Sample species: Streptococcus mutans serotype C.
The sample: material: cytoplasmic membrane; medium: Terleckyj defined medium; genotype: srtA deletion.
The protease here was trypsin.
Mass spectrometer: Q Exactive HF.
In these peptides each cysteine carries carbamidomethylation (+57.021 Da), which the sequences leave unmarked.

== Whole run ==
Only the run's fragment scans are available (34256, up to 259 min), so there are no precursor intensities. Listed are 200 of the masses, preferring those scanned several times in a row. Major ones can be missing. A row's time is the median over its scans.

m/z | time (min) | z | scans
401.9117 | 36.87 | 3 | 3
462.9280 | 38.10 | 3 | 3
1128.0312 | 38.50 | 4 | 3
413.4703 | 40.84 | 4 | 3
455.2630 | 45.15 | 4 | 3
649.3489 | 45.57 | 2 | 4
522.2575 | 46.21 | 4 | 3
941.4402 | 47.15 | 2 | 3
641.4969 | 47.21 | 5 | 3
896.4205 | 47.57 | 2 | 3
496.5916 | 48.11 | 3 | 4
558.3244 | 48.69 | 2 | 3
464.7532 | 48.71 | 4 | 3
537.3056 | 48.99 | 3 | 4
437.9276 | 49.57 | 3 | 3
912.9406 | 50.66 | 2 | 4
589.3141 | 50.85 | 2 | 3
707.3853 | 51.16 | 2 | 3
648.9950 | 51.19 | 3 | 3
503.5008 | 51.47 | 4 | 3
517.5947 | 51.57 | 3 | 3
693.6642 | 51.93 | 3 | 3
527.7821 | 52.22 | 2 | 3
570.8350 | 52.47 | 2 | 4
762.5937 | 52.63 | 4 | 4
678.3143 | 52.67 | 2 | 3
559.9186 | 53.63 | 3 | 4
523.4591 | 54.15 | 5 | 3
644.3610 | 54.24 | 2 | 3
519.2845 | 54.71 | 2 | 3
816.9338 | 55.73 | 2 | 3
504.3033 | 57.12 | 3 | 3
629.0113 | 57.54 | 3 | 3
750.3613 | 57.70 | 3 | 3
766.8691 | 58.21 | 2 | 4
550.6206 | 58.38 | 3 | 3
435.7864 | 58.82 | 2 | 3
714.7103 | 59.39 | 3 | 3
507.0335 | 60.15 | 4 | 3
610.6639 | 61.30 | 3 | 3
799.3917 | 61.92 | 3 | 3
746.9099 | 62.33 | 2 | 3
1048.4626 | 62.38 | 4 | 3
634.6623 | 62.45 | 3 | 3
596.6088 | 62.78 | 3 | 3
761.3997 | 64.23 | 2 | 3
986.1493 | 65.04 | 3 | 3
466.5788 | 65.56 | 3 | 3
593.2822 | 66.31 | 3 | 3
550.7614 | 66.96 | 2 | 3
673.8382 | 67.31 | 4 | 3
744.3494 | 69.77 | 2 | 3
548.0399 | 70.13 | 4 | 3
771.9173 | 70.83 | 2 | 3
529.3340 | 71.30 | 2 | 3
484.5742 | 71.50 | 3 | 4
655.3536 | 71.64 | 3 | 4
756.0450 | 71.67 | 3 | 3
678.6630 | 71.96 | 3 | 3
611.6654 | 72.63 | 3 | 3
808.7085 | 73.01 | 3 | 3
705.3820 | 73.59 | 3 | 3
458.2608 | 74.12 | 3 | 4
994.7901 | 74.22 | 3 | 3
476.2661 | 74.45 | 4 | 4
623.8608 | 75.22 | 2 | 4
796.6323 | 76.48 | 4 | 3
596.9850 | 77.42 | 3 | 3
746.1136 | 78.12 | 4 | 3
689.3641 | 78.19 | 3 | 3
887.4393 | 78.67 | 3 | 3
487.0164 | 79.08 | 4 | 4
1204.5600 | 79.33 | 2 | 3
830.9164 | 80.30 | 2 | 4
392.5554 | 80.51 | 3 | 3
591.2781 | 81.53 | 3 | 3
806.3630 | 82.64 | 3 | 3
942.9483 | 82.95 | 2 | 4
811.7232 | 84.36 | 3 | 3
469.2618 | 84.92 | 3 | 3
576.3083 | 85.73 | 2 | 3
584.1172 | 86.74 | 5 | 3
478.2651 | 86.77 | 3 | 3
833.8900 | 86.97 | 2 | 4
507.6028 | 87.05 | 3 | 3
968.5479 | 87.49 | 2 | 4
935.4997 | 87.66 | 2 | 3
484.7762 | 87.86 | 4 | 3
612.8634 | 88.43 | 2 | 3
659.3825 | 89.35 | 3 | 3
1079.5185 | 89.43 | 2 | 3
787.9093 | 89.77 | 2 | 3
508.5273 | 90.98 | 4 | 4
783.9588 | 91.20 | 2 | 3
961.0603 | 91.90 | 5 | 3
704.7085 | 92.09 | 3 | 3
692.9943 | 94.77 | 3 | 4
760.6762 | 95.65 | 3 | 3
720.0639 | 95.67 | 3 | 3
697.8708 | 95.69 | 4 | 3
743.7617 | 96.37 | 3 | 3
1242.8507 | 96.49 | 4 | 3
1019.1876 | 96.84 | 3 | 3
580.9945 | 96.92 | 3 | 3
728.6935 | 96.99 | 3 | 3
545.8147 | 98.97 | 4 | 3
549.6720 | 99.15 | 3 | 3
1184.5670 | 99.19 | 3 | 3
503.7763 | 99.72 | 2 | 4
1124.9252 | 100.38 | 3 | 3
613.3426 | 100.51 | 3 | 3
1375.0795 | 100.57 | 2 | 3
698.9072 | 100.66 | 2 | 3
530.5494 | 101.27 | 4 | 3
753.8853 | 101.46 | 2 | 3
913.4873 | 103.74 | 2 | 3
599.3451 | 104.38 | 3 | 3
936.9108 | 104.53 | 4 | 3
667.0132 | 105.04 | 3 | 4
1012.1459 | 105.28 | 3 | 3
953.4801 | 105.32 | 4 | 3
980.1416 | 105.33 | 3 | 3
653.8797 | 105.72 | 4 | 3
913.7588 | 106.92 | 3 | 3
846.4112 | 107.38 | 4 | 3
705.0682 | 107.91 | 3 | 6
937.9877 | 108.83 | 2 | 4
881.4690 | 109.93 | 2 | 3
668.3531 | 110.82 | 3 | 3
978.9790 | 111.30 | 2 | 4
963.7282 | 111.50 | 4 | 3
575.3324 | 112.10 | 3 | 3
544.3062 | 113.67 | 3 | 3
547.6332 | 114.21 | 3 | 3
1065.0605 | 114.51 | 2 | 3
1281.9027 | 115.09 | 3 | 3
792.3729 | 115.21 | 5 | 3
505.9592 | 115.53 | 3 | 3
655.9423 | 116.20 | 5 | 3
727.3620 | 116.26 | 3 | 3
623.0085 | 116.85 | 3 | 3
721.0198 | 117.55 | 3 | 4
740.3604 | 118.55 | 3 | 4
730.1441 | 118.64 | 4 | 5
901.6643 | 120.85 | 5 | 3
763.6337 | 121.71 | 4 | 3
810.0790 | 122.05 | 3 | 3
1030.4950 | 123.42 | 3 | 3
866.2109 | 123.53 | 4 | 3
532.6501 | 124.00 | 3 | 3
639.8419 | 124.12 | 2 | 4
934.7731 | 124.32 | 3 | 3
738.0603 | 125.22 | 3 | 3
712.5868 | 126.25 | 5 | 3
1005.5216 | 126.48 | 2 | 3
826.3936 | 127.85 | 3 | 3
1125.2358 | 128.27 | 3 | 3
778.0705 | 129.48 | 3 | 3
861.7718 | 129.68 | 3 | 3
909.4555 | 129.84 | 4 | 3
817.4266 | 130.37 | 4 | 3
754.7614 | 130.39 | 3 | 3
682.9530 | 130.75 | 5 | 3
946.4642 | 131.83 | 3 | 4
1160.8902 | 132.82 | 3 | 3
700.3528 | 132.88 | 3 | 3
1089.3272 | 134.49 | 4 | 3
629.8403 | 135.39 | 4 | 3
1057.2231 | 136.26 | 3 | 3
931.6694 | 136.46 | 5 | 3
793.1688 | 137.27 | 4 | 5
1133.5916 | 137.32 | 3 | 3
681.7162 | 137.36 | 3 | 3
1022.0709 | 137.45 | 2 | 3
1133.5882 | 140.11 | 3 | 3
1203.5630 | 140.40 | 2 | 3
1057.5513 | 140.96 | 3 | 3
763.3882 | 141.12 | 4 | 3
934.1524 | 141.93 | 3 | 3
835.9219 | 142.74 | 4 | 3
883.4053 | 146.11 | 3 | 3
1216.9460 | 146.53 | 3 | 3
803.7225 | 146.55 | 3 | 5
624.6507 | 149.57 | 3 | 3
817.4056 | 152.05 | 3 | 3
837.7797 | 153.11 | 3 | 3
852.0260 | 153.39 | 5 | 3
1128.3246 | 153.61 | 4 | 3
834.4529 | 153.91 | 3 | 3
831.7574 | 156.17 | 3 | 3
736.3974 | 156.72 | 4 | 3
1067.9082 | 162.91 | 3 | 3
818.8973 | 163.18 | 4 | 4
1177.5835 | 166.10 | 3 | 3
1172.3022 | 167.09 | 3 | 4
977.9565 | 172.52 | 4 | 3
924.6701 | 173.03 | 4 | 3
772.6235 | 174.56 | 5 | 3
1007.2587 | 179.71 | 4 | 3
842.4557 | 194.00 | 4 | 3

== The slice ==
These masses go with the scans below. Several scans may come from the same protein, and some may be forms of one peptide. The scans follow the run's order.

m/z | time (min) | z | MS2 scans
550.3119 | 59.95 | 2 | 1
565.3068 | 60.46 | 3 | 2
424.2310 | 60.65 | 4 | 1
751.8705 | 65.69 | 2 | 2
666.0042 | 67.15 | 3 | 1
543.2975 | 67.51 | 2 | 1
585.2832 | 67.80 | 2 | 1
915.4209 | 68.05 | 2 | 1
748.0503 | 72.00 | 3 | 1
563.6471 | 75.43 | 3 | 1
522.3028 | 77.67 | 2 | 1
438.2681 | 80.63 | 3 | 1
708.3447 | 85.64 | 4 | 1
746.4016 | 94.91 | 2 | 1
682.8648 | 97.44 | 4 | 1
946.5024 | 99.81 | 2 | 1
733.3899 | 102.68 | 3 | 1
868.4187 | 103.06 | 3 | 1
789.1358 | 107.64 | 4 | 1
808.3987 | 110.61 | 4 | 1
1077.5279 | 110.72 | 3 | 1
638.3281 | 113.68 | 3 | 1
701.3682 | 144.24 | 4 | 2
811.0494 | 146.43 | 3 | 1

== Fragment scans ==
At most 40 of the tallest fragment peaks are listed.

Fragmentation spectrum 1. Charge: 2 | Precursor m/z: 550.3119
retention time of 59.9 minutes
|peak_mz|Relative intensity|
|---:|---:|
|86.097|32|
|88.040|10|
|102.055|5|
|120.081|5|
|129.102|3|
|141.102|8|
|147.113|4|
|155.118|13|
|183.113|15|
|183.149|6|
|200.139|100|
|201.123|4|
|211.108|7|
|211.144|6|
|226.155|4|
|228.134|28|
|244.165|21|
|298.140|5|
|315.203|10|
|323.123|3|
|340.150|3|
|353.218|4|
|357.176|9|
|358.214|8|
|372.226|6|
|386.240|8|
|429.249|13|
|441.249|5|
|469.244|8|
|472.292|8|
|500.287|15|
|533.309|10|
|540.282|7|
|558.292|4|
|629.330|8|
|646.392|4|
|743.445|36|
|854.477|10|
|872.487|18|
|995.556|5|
Fragment ions: 86.097 L/I immonium; 102.055 E immonium; 120.081 F immonium; 129.102 y1-18; 147.113 y1; 183.149 int PL-28; 200.139 a2; 211.108 b2-17; 211.144 int PL; 226.155 y2-18; 228.134 b2; 244.165 y2; 315.203 y3; 340.150 b3-17; 357.176 b3; 358.214 int PLF; 372.226 y7^2; 386.240 y4; 429.249 int PLFA; 500.287 int PLFAA; 533.309 y5; 646.392 y6; 743.445 y7; 854.477 y8-18; 872.487 y8
Call: NIEPLFAAPK (firm)

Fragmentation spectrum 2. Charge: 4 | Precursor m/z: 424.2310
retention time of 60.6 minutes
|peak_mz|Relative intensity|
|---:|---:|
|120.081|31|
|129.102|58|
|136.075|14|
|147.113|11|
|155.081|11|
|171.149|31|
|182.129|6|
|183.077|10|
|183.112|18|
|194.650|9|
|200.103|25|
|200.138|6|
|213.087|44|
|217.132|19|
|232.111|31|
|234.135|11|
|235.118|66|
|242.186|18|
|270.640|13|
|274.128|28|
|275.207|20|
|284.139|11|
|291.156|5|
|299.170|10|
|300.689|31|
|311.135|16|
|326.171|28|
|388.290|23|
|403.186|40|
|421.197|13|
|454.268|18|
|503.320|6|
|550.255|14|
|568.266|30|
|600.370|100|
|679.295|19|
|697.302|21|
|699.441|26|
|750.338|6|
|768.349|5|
Fragment ions: 120.081 F immonium; 129.102 y1-18; 147.113 y1; 194.650 y3^2; 200.103 int AQ; 213.087 int PD; 235.118 b2; 242.186 int LK; 275.207 y2; 284.139 int PW; 299.170 int AQV; 300.689 y5^2; 326.171 int PDL; 388.290 y3; 403.186 b3-18; 421.197 b3; 454.268 int PDLK; 503.320 y4; 550.255 b4-18; 568.266 b4; 600.370 y5; 679.295 b5-18; 697.302 b5; 699.441 y6; 750.338 b6-18; 768.349 b6
Call: HPWFEAQVVPDLKK (firm)

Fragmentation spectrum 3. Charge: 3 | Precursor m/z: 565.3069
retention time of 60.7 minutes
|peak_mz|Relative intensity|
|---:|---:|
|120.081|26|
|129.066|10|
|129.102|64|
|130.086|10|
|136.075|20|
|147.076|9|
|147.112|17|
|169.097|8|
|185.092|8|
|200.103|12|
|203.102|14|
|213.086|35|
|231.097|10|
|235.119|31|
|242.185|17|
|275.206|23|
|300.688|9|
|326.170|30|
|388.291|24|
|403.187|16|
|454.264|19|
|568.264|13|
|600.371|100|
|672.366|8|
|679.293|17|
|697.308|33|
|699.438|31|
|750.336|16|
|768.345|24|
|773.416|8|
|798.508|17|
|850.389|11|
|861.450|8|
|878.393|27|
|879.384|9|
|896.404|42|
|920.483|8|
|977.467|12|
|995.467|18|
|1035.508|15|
The same neutral mass as scan 2, in a different charge state and at about the same time. Shared peaks include that scan's b5, b6, y1, y2, y3, y5, y5^2 and y6.
Fragment ions: 120.081 F immonium; 129.102 y1-18; 130.086 y1-17; 147.112 y1; 185.092 int PD-28; 200.103 int AQ; 213.086 int PD; 235.119 b2; 242.185 int LK; 275.206 y2; 300.688 y5^2; 326.170 int PDL; 388.291 y3; 403.187 b3-18; 454.264 int PDLK; 568.264 b4; 600.371 y5; 679.293 b5-18; 697.308 b5; 699.438 y6; 750.336 b6-18; 768.345 b6; 798.508 y7; 878.393 b7-18; 879.384 b7-17; 896.404 b7; 977.467 b8-18; 995.467 b8
Call: HPWFEAQVVPDLKK (firm)
Looks chimeric with: SSTGLNVDFTYAYKK (3+), giving 672.366 y5; 773.416 y6; 920.483 y7; 1035.508 y8

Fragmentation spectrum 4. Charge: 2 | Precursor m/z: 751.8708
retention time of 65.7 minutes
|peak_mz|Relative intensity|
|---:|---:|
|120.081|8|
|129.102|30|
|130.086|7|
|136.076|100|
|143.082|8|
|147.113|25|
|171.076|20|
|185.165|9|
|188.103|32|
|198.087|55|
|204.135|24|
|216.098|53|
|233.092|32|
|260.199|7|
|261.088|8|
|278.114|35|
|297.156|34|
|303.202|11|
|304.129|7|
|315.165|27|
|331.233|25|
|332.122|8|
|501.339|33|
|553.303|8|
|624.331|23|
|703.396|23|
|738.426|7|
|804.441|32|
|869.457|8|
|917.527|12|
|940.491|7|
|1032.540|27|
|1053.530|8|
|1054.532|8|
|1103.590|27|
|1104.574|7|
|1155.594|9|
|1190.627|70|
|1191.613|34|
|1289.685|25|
Fragment ions: 129.102 y1-18; 130.086 y1-17; 136.076 Y immonium; 147.113 y1; 204.135 y2; 261.088 b2-17; 278.114 b2; 303.202 y3; 332.122 b3-17; 553.303 y5; 624.331 y6; 1053.530 y10; 1054.532 y10 M+1
Call: YNATNAMIASYVGK (firm)

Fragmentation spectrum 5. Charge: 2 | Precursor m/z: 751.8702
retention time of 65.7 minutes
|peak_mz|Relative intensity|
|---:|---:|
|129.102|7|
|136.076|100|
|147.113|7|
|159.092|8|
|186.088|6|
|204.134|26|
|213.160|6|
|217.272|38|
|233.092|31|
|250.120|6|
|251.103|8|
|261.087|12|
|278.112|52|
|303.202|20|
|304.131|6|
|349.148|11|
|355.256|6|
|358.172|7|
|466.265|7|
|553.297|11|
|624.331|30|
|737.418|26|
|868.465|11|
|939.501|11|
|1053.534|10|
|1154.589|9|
The same precursor as scan 4 and at about the same time. Recurring here: scan 4's b2, y1, y2, y3, y5, y6 and y10.
Fragment ions: 129.102 y1-18; 136.076 Y immonium; 147.113 y1; 186.088 int NA; 204.134 y2; 233.092 int SY-18; 250.120 a2; 251.103 int SY; 261.087 b2-17; 278.112 b2; 303.202 y3; 349.148 b3; 358.172 int ATNA; 466.265 y4; 553.297 y5; 624.331 y6; 737.418 y7; 868.465 y8; 939.501 y9; 1053.534 y10; 1154.589 y11
Call: YNATNAMIASYVGK (firm)

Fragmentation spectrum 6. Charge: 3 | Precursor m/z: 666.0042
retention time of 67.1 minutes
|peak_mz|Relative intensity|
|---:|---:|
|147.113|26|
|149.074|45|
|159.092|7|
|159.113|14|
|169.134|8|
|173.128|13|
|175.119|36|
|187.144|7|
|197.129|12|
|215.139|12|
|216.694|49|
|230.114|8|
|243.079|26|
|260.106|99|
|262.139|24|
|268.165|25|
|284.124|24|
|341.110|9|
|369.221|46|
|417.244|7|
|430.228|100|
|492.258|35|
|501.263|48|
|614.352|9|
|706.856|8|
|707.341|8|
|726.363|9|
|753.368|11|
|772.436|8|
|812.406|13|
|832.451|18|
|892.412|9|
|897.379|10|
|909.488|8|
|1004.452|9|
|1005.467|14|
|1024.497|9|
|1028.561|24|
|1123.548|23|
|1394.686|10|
Fragment ions: 147.113 y1; 187.144 int IT-28; 197.129 int IT-18; 215.139 int IT; 230.114 int TQ; 243.079 b2-17; 260.106 b2; 262.139 y2; 284.124 int PAD; 430.228 y4; 501.263 y5; 614.352 y6; 753.368 y15-17^2; 812.406 y16^2; 1394.686 y14
Call: MQITQGMDGHGILIAPADK (good)

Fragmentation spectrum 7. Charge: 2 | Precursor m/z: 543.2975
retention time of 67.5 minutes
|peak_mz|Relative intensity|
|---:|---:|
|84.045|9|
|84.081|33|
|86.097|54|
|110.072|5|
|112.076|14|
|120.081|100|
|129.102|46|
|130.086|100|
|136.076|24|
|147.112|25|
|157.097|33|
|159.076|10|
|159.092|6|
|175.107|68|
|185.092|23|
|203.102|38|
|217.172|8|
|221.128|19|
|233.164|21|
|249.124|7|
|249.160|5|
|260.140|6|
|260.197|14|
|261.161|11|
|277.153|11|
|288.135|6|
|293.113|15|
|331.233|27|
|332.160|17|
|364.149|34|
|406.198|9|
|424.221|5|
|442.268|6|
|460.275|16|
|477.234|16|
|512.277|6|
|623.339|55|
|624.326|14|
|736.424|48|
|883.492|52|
Fragment ions: 84.045 E-18 immonium; 84.081 K-17 immonium; 86.097 L/I immonium; 120.081 F immonium; 129.102 y1-18; 130.086 y1-17; 136.076 Y immonium; 147.112 y1; 175.107 a2; 185.092 b2-18; 203.102 b2; 221.128 int TF-28; 233.164 int FL-28; 249.124 int TF; 249.160 int LY-28; 260.197 y2; 261.161 int FL; 277.153 int LY; 293.113 int YE; 331.233 y3; 332.160 b3-18; 364.149 int YEA; 406.198 int LYE; 424.221 int FLY; 442.268 y4-18; 460.275 y4; 477.234 int LYEA; 623.339 y5; 736.424 y6; 883.492 y7
Call: TTFLYEALK (firm)

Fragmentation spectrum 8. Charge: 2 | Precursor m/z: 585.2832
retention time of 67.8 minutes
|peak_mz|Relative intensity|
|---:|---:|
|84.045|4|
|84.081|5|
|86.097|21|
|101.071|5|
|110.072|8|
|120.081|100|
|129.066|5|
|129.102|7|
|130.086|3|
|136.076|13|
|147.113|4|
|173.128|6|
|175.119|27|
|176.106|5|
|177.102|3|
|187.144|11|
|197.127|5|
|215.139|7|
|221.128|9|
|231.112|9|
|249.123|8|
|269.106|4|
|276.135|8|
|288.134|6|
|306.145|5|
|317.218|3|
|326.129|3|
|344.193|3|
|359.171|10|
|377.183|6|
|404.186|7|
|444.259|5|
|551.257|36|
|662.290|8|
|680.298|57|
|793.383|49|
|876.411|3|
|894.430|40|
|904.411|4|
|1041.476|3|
Fragment ions: 84.045 E-18 immonium; 86.097 L/I immonium; 101.071 a2; 120.081 F immonium; 129.066 b2; 175.119 y1; 187.144 int TL-28; 197.127 int TL-18; 215.139 int TL; 221.128 int FT-28; 231.112 int FT-18; 249.123 int FT; 276.135 b3; 288.134 int GFT-18; 306.145 int GFT; 359.171 b4-18; 377.183 b4; 404.186 y3; 551.257 y4; 662.290 y5-18; 680.298 y5; 793.383 y6; 894.430 y7
Call: AGFTLEFNDR (firm)

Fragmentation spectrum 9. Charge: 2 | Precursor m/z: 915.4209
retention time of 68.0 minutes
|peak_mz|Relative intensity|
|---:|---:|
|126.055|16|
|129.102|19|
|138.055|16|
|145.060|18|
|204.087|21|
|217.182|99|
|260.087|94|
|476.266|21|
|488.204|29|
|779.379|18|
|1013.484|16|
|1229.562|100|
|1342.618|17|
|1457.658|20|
Fragment ions: 129.102 y1-18; 145.060 b2; 260.087 b3; 476.266 y4; 488.204 b5; 779.379 y7; 1013.484 y9; 1229.562 y11; 1342.618 y12; 1457.658 y13
Call: SGDIDITDAYSTDSEIK (firm)

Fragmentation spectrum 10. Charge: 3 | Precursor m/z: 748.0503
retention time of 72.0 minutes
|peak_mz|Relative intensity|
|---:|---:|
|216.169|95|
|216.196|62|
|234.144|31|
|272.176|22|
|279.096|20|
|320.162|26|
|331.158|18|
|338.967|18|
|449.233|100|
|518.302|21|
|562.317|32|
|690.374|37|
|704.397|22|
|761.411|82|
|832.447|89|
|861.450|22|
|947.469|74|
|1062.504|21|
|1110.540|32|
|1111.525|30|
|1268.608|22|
Fragment ions: 234.144 y2; 279.096 int YD; 331.158 y3-17; 449.233 y4; 562.317 y5; 690.374 y6; 761.411 y7; 832.447 y8; 861.450 b8; 947.469 y9; 1110.540 y10; 1268.608 y12
Call: AKYVNDLGLSAYDAAQLTNSK (firm)

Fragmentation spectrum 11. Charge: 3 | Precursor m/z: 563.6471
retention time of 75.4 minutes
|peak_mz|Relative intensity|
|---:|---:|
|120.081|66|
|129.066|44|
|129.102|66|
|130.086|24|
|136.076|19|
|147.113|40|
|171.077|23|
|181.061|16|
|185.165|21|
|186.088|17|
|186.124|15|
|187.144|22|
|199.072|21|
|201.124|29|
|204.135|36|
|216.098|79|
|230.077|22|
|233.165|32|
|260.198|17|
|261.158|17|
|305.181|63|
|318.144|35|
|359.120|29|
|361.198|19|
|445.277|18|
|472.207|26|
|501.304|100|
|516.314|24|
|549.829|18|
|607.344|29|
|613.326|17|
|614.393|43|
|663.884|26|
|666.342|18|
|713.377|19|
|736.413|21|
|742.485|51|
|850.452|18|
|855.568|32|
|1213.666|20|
Fragment ions: 120.081 F immonium; 129.102 y1-18; 130.086 y1-17; 147.113 y1; 186.124 y2-18; 199.072 b2-17; 201.124 int VT; 204.135 y2; 216.098 b2; 230.077 int DN; 233.165 int FL-28; 261.158 int FL; 305.181 y3; 359.120 int DNE; 472.207 int LDNE; 501.304 y5; 549.829 y10^2; 607.344 y11^2; 614.393 y6; 663.884 y12^2; 742.485 y7; 855.568 y8; 1213.666 y11
Call: TNFLDNEIKLPVTGK (firm)

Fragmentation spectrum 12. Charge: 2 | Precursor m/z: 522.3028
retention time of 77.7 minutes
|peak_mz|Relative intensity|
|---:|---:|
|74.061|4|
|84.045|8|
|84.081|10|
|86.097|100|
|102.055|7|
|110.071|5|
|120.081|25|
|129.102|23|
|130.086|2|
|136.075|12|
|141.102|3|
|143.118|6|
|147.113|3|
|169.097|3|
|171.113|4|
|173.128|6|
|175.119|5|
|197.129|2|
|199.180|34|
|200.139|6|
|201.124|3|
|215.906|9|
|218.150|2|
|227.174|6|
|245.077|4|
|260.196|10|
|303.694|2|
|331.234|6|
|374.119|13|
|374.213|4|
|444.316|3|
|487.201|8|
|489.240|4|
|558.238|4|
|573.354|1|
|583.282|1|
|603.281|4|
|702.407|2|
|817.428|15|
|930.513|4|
Fragment ions: 84.045 E-18 immonium; 84.081 K-17 immonium; 86.097 L/I immonium; 102.055 E immonium; 199.180 a2; 200.139 int AK; 227.174 b2; 245.077 int N[Deamidated]E; 260.196 y2; 331.234 y3; 374.119 int N[Deamidated]EE; 444.316 y4; 487.201 int LN[Deamidated]EE; 573.354 y5; 702.407 y6; 817.428 y7; 930.513 y8
Call: LLN[Deamidated]EELAKL (firm)

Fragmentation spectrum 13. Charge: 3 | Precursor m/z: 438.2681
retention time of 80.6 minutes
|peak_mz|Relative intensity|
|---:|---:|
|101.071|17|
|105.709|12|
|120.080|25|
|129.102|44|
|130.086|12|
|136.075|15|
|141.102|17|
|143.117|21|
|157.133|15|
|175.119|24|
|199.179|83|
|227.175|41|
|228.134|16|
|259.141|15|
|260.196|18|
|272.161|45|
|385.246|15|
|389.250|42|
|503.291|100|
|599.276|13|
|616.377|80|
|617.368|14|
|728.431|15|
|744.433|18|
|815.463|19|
Fragment ions: 101.071 Q immonium; 175.119 y1; 199.179 a2; 227.175 b2; 228.134 int LN; 259.141 y2-17; 272.161 int ISA; 385.246 b4; 389.250 y3; 503.291 y4; 616.377 y5; 744.433 y6; 815.463 y7
Call: IISALAQLNLTR (firm)

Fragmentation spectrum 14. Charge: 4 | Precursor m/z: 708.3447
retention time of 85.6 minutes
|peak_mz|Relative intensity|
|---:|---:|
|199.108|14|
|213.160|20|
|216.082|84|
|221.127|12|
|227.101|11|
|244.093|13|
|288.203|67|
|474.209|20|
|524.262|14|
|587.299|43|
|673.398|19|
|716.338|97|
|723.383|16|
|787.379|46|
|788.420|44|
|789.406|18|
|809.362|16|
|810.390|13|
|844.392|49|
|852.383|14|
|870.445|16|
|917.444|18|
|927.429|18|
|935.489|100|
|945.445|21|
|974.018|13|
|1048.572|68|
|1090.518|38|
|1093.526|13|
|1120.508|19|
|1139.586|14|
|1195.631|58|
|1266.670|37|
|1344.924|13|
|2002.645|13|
Fragment ions: 244.093 int QD; 474.209 b4; 587.299 b5; 673.398 y5; 716.338 b6; 787.379 b7; 788.420 y6; 809.362 b15-18^2; 844.392 b8; 917.444 a9; 927.429 b9-18; 935.489 y7; 945.445 b9; 1048.572 y8; 1195.631 y9; 1266.670 y10
Call: ARDMIEAGTFTQDQAFLFDEQIRK (good)

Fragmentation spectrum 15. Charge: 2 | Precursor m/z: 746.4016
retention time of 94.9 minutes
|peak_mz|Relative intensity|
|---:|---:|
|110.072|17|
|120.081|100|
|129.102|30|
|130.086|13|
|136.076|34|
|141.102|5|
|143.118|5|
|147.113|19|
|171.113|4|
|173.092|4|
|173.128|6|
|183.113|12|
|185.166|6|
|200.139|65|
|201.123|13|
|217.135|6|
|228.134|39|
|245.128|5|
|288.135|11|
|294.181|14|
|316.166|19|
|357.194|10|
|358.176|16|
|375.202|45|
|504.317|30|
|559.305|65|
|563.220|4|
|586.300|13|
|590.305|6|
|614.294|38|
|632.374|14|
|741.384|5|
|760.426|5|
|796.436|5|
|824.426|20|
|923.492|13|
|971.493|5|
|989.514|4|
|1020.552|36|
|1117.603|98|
Fragment ions: 120.081 F immonium; 129.102 y1-18; 130.086 y1-17; 136.076 Y immonium; 147.113 y1; 200.139 a2; 217.135 int FP-28; 228.134 b2; 245.128 int FP; 294.181 y2; 357.194 b3-18; 358.176 b3-17; 375.202 b3; 504.317 y4; 559.305 y10^2; 614.294 int PPYQGA; 632.374 y6; 760.426 y7; 923.492 y8; 1020.552 y9; 1117.603 y10
Call: NLFPPYQGAPLFK (firm)

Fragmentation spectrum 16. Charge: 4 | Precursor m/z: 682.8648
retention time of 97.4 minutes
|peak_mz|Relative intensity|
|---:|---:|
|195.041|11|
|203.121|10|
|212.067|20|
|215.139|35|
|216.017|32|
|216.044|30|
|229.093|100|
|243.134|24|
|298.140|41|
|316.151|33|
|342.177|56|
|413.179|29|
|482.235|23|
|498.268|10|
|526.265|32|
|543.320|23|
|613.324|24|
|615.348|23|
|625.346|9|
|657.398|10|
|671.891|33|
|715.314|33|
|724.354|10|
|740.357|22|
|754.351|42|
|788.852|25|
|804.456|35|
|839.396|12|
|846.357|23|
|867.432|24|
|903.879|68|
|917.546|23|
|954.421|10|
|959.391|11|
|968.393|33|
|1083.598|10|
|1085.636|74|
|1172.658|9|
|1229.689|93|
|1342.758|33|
Fragment ions: nothing assigned
Call: not identified

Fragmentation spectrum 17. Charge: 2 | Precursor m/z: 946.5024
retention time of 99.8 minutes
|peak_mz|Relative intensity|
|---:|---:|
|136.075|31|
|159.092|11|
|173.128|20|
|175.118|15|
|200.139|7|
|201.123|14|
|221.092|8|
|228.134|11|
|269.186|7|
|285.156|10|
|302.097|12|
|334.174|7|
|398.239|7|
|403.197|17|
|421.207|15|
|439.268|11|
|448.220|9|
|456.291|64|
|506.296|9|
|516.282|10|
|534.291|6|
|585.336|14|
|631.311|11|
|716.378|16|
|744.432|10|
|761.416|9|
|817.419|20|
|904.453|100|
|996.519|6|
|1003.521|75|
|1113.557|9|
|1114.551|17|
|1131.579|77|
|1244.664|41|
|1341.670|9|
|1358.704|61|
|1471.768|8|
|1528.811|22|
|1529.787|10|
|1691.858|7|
Fragment ions: 136.075 Y immonium; 173.128 a2; 175.118 y1; 200.139 int LN-28; 201.123 b2; 221.092 int YG; 228.134 int LN; 285.156 int GLN; 334.174 int LYG; 398.239 int GLNL; 403.197 b4-18; 421.207 b4; 439.268 y4-17; 448.220 int YGLN; 456.291 y4; 506.296 a5; 516.282 b5-18; 534.291 b5; 585.336 y5; 631.311 b6-17; 716.378 y6; 761.416 b7; 817.419 y7; 904.453 y8; 1003.521 y9; 1114.551 y10-17; 1131.579 y10; 1244.664 y11; 1341.670 y12-17; 1358.704 y12; 1528.811 y14
Call: SLYGLNLQVSTMEPALR (firm)

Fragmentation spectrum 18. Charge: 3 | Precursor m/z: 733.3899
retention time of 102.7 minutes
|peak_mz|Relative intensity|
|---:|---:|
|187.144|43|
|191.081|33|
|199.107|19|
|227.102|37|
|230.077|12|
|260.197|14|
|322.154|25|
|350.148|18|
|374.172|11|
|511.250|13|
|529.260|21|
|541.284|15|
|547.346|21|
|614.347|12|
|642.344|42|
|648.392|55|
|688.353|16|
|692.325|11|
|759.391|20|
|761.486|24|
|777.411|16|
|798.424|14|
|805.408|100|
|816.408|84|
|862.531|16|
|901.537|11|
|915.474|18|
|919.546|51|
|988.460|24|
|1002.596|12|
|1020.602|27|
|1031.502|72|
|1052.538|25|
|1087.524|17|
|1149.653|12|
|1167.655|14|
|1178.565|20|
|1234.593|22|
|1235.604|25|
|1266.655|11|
Fragment ions: 187.144 y3^2; 199.107 b4-17^2; 227.102 int PE; 260.197 y2; 374.172 int PEF; 511.250 b5-18; 529.260 b5; 547.346 y5; 614.347 a6; 642.344 b6; 648.392 y6; 761.486 y7; 777.411 a7; 805.408 b7; 862.531 y8; 901.537 y9-18; 919.546 y9; 1002.596 y10-18; 1020.602 y10; 1031.502 b9; 1149.653 y11-18; 1167.655 y11; 1178.565 b10
Call: KGDIDIYPEFTGTITSSLLK (firm)
Looks chimeric with: YWASLGDGIFVNDAFGTAHR (3+), giving 350.148 b2; 541.284 y5; 688.353 y6; 759.391 y7; 988.460 y9; 1087.524 y10; 1234.593 y11

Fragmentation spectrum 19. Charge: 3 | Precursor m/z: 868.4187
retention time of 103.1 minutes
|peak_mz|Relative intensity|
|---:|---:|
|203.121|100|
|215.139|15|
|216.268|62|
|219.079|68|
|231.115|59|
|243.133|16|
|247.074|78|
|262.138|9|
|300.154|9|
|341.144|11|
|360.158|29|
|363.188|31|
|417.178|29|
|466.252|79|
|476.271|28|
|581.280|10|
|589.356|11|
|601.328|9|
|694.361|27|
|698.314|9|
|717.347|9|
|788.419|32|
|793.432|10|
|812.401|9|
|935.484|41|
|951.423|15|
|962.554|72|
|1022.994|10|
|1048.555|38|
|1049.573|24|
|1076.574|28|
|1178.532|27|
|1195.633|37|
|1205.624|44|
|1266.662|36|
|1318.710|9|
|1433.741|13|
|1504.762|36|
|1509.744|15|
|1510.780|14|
Relative to scan 14, this peptide measures about 227.12 Da lighter. Recurring here: scan 14's y6, y7, y8, y9 and y10.
Fragment ions: 219.079 a2; 247.074 b2; 360.158 b3; 788.419 y6; 935.484 y7; 1048.555 y8; 1195.633 y9; 1266.662 y10; 1509.744 y12
Call: DMIEAGTFTQDQAFLFDEQIRK (good)
Looks chimeric with: MVADLENPYLLITDK (2+), giving 231.115 b2; 262.138 y2; 417.178 b4; 1205.624 y10; 1318.710 y11; 1433.741 y12; 1504.762 y13

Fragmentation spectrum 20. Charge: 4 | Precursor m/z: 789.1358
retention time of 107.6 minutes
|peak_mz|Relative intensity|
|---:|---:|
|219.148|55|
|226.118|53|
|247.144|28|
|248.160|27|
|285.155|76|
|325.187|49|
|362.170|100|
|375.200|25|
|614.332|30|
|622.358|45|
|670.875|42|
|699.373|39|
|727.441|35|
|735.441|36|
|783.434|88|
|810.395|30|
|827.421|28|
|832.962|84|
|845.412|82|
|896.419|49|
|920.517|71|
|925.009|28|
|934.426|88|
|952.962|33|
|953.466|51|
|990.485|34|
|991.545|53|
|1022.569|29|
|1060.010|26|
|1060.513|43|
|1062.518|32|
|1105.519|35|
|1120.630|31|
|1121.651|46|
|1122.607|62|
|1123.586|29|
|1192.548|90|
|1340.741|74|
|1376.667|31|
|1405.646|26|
Fragment ions: nothing assigned
Call: no reliable match

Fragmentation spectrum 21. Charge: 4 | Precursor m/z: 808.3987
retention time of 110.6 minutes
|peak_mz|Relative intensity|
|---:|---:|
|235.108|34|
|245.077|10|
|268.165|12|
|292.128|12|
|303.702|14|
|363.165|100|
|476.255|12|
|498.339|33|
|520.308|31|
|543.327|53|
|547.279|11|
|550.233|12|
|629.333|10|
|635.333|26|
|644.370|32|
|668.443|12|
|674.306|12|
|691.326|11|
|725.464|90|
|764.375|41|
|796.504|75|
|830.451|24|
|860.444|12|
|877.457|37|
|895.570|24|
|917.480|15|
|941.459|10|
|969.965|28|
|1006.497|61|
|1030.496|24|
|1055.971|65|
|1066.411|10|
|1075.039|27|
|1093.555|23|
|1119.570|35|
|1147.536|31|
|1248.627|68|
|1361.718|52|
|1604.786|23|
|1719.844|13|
Fragment ions: 235.108 b2; 245.077 int DE; 268.165 int PIG; 292.128 int YQ; 363.165 b3; 476.255 b4; 520.308 y5; 635.333 y6; 674.306 b6-17; 691.326 b6; 764.375 y7; 860.444 y8-17; 877.457 y8; 941.459 y16^2; 969.965 y17^2; 1006.497 y9; 1075.039 y19^2; 1119.570 y10; 1248.627 y11; 1361.718 y12; 1604.786 y14
Call: AYQISQFDEPIGYNGWIEIELEDGSTKK (good)

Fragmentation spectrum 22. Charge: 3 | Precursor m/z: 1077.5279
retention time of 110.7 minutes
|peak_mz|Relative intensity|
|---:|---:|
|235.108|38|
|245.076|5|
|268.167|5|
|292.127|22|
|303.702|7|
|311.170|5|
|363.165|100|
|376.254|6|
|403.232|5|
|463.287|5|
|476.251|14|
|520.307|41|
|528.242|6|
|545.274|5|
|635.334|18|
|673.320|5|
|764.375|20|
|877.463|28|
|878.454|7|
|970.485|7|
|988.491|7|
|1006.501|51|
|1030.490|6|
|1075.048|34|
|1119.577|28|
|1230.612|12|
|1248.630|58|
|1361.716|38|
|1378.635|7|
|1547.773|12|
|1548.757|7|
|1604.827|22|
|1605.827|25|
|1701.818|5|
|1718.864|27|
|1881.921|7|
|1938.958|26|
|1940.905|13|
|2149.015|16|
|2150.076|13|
Same neutral mass as scan 21, in a different charge state and at about the same time. The peaks in common include scan 21's y6, y7, y8, y9, y10, y11, y12 and y19^2.
Fragment ions: 235.108 b2; 245.076 int DE; 268.167 int PIG; 292.127 int YQ; 363.165 b3; 376.254 y3; 463.287 y4; 476.251 b4; 520.307 y5; 545.274 b5-18; 635.334 y6; 673.320 b6-18; 764.375 y7; 877.463 y8; 988.491 y9-18; 1006.501 y9; 1075.048 y19^2; 1119.577 y10; 1230.612 y11-18; 1248.630 y11; 1361.716 y12; 1547.773 y13; 1604.827 y14; 1605.827 y14 M+1; 1701.818 y15-17; 1718.864 y15; 1881.921 y16; 1938.958 y17
Call: AYQISQFDEPIGYNGWIEIELEDGSTKK (firm)

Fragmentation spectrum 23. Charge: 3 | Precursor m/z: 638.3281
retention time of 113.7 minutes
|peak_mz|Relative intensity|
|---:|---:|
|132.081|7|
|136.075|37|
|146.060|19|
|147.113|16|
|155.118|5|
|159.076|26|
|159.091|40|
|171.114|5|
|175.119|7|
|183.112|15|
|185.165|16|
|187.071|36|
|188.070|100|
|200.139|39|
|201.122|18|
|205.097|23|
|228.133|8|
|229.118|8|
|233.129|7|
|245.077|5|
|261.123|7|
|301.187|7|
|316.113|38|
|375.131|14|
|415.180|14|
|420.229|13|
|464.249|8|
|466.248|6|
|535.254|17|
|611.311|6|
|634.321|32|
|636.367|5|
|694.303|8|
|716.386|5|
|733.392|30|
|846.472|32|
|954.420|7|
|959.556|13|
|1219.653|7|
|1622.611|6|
Fragment ions: 136.075 Y immonium; 147.113 y1; 200.139 a2; 228.133 b2; 301.187 a3; 375.131 int VDC; 420.229 y3; 535.254 y4; 634.321 y5; 694.303 b6; 733.392 y6; 846.472 y7; 954.420 b8; 959.556 y8
Call: NITSDYPYILVVDCLK (firm)

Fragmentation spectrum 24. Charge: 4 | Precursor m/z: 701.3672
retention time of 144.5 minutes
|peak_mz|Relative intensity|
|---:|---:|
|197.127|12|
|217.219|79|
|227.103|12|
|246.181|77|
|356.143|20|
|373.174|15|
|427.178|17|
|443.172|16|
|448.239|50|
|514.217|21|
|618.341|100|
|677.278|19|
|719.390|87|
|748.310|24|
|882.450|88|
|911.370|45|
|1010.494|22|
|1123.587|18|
Fragment ions: 227.103 int PE; 246.181 y2; 356.143 int PEE; 427.178 int PEEA; 443.172 b4; 448.239 y4; 514.217 b5; 618.341 y6; 677.278 b6; 719.390 y7; 748.310 b7; 882.450 y8; 911.370 b8; 1010.494 y9; 1123.587 y10
Call: SPEEAYAYLTALKEIIQYTGISDVK (good)

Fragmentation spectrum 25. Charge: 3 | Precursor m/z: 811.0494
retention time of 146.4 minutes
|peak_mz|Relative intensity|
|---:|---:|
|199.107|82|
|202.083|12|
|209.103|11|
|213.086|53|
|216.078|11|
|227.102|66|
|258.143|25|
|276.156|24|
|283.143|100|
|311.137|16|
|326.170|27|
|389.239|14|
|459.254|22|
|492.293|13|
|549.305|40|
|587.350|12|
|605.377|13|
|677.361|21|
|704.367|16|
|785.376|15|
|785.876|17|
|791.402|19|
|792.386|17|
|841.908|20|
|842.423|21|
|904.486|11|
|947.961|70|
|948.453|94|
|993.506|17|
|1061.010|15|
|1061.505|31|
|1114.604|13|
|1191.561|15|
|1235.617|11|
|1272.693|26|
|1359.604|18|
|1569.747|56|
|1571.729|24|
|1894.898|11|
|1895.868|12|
Fragment ions: 258.143 y2-18; 276.156 y2; 283.143 a2; 311.137 b2; 326.170 int PDL; 389.239 y3; 704.367 y5; 785.376 y12^2; 785.876 y12^2 M+1; 841.908 y13^2; 947.961 y15^2; 1061.010 y17^2; 1061.505 y17^2 M+1; 1359.604 y10; 1569.747 y12; 1894.898 y15
Call: YFPEPDLPIFEIEDEWIEK + a sodium ion in place of a proton (+21.982 Da) (site open) (tentative)

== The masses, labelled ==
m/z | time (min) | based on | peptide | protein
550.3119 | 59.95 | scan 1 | NIEPLFAAPK | Uracil-DNA glycosylase family protein (A0AAX1K3S6)
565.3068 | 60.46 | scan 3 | HPWFEAQVVPDLKK | Uracil-DNA glycosylase family protein (A0AAX1K3S6)
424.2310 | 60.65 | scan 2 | HPWFEAQVVPDLKK | Uracil-DNA glycosylase family protein (A0AAX1K3S6)
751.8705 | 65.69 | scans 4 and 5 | YNATNAMIASYVGK | murF
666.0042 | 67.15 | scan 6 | MQITQGMDGHGILIAPADK | murF
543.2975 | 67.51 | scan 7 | TTFLYEALK | ABC transporter permease/substrate-binding protein (A0AAX1K3S1)
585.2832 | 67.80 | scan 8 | AGFTLEFNDR | ABC transporter permease/substrate-binding protein (A0AAX1K3S1)
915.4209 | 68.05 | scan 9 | SGDIDITDAYSTDSEIK | ABC transporter permease/substrate-binding protein (A0AAX1K3S1)
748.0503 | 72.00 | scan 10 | AKYVNDLGLSAYDAAQLTNSK | a variant or close relative of gatB
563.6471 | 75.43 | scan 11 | TNFLDNEIKLPVTGK | murF
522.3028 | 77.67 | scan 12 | LLN[Deamidated]EELAKL | gatB
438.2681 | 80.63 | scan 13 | IISALAQLNLTR | murF
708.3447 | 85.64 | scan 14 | ARDMIEAGTFTQDQAFLFDEQIRK | Protease (Q8DUX5)
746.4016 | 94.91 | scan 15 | NLFPPYQGAPLFK | ABC transporter permease/substrate-binding protein (A0AAX1K3S1)
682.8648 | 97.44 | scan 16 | unassigned | -
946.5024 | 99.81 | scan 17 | SLYGLNLQVSTMEPALR | ABC transporter permease/substrate-binding protein (A0AAX1K3S1)
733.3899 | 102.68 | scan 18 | KGDIDIYPEFTGTITSSLLK | ABC transporter permease/substrate-binding protein (A0AAX1K3S1)
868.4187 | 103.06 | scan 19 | DMIEAGTFTQDQAFLFDEQIRK | Protease (Q8DUX5)
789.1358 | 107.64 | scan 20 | unassigned | -
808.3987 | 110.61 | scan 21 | AYQISQFDEPIGYNGWIEIELEDGSTKK | gatB
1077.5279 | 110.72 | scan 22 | AYQISQFDEPIGYNGWIEIELEDGSTKK | gatB
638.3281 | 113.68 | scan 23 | NITSDYPYILVVDCLK | murF
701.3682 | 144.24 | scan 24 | SPEEAYAYLTALKEIIQYTGISDVK | gatB
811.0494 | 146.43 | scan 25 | YFPEPDLPIFEIEDEWIEK with a sodium ion in place of a proton (+21.982 Da) (unlocalised) (only a guess) | gatB, if the peptide is right

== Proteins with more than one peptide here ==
- Scans 1, 2 and 3: 2 peptides of Uracil-DNA glycosylase family protein (IGS65_002125, A0AAX1K3S6). These scans cover residues 24-33 and 173-186 of its 195 residues.
- Scans 4, 5, 6, 11, 13 and 23: 5 peptides of UDP-N-acetylmuramoyl-tripeptide--D-alanyl-D-alanine ligase (murF, A0AAX1JZE8). These scans cover residues 71-86, 204-222, 259-287 and 296-307 of its 452 residues.
- Scans 7, 8, 9, 15, 17 and 18: 6 peptides of ABC transporter permease/substrate-binding protein (IGS65_002775, A0AAX1K3S1). These scans cover residues 276-304, 371-380, 389-405, 411-427 and 439-451 of its 506 residues.
- Scans 10, 12, 21, 22 and 24: 4 peptides of Aspartyl/glutamyl-tRNA(Asn/Gln) amidotransferase subunit B (gatB, Q8DSG6) or of its close relatives. Scan 25 may belong here too.
- Scans 14 and 19: 2 peptides of Protease (SMU_759, Q8DUX5). These scans cover residues 264-287 of its 308 residues.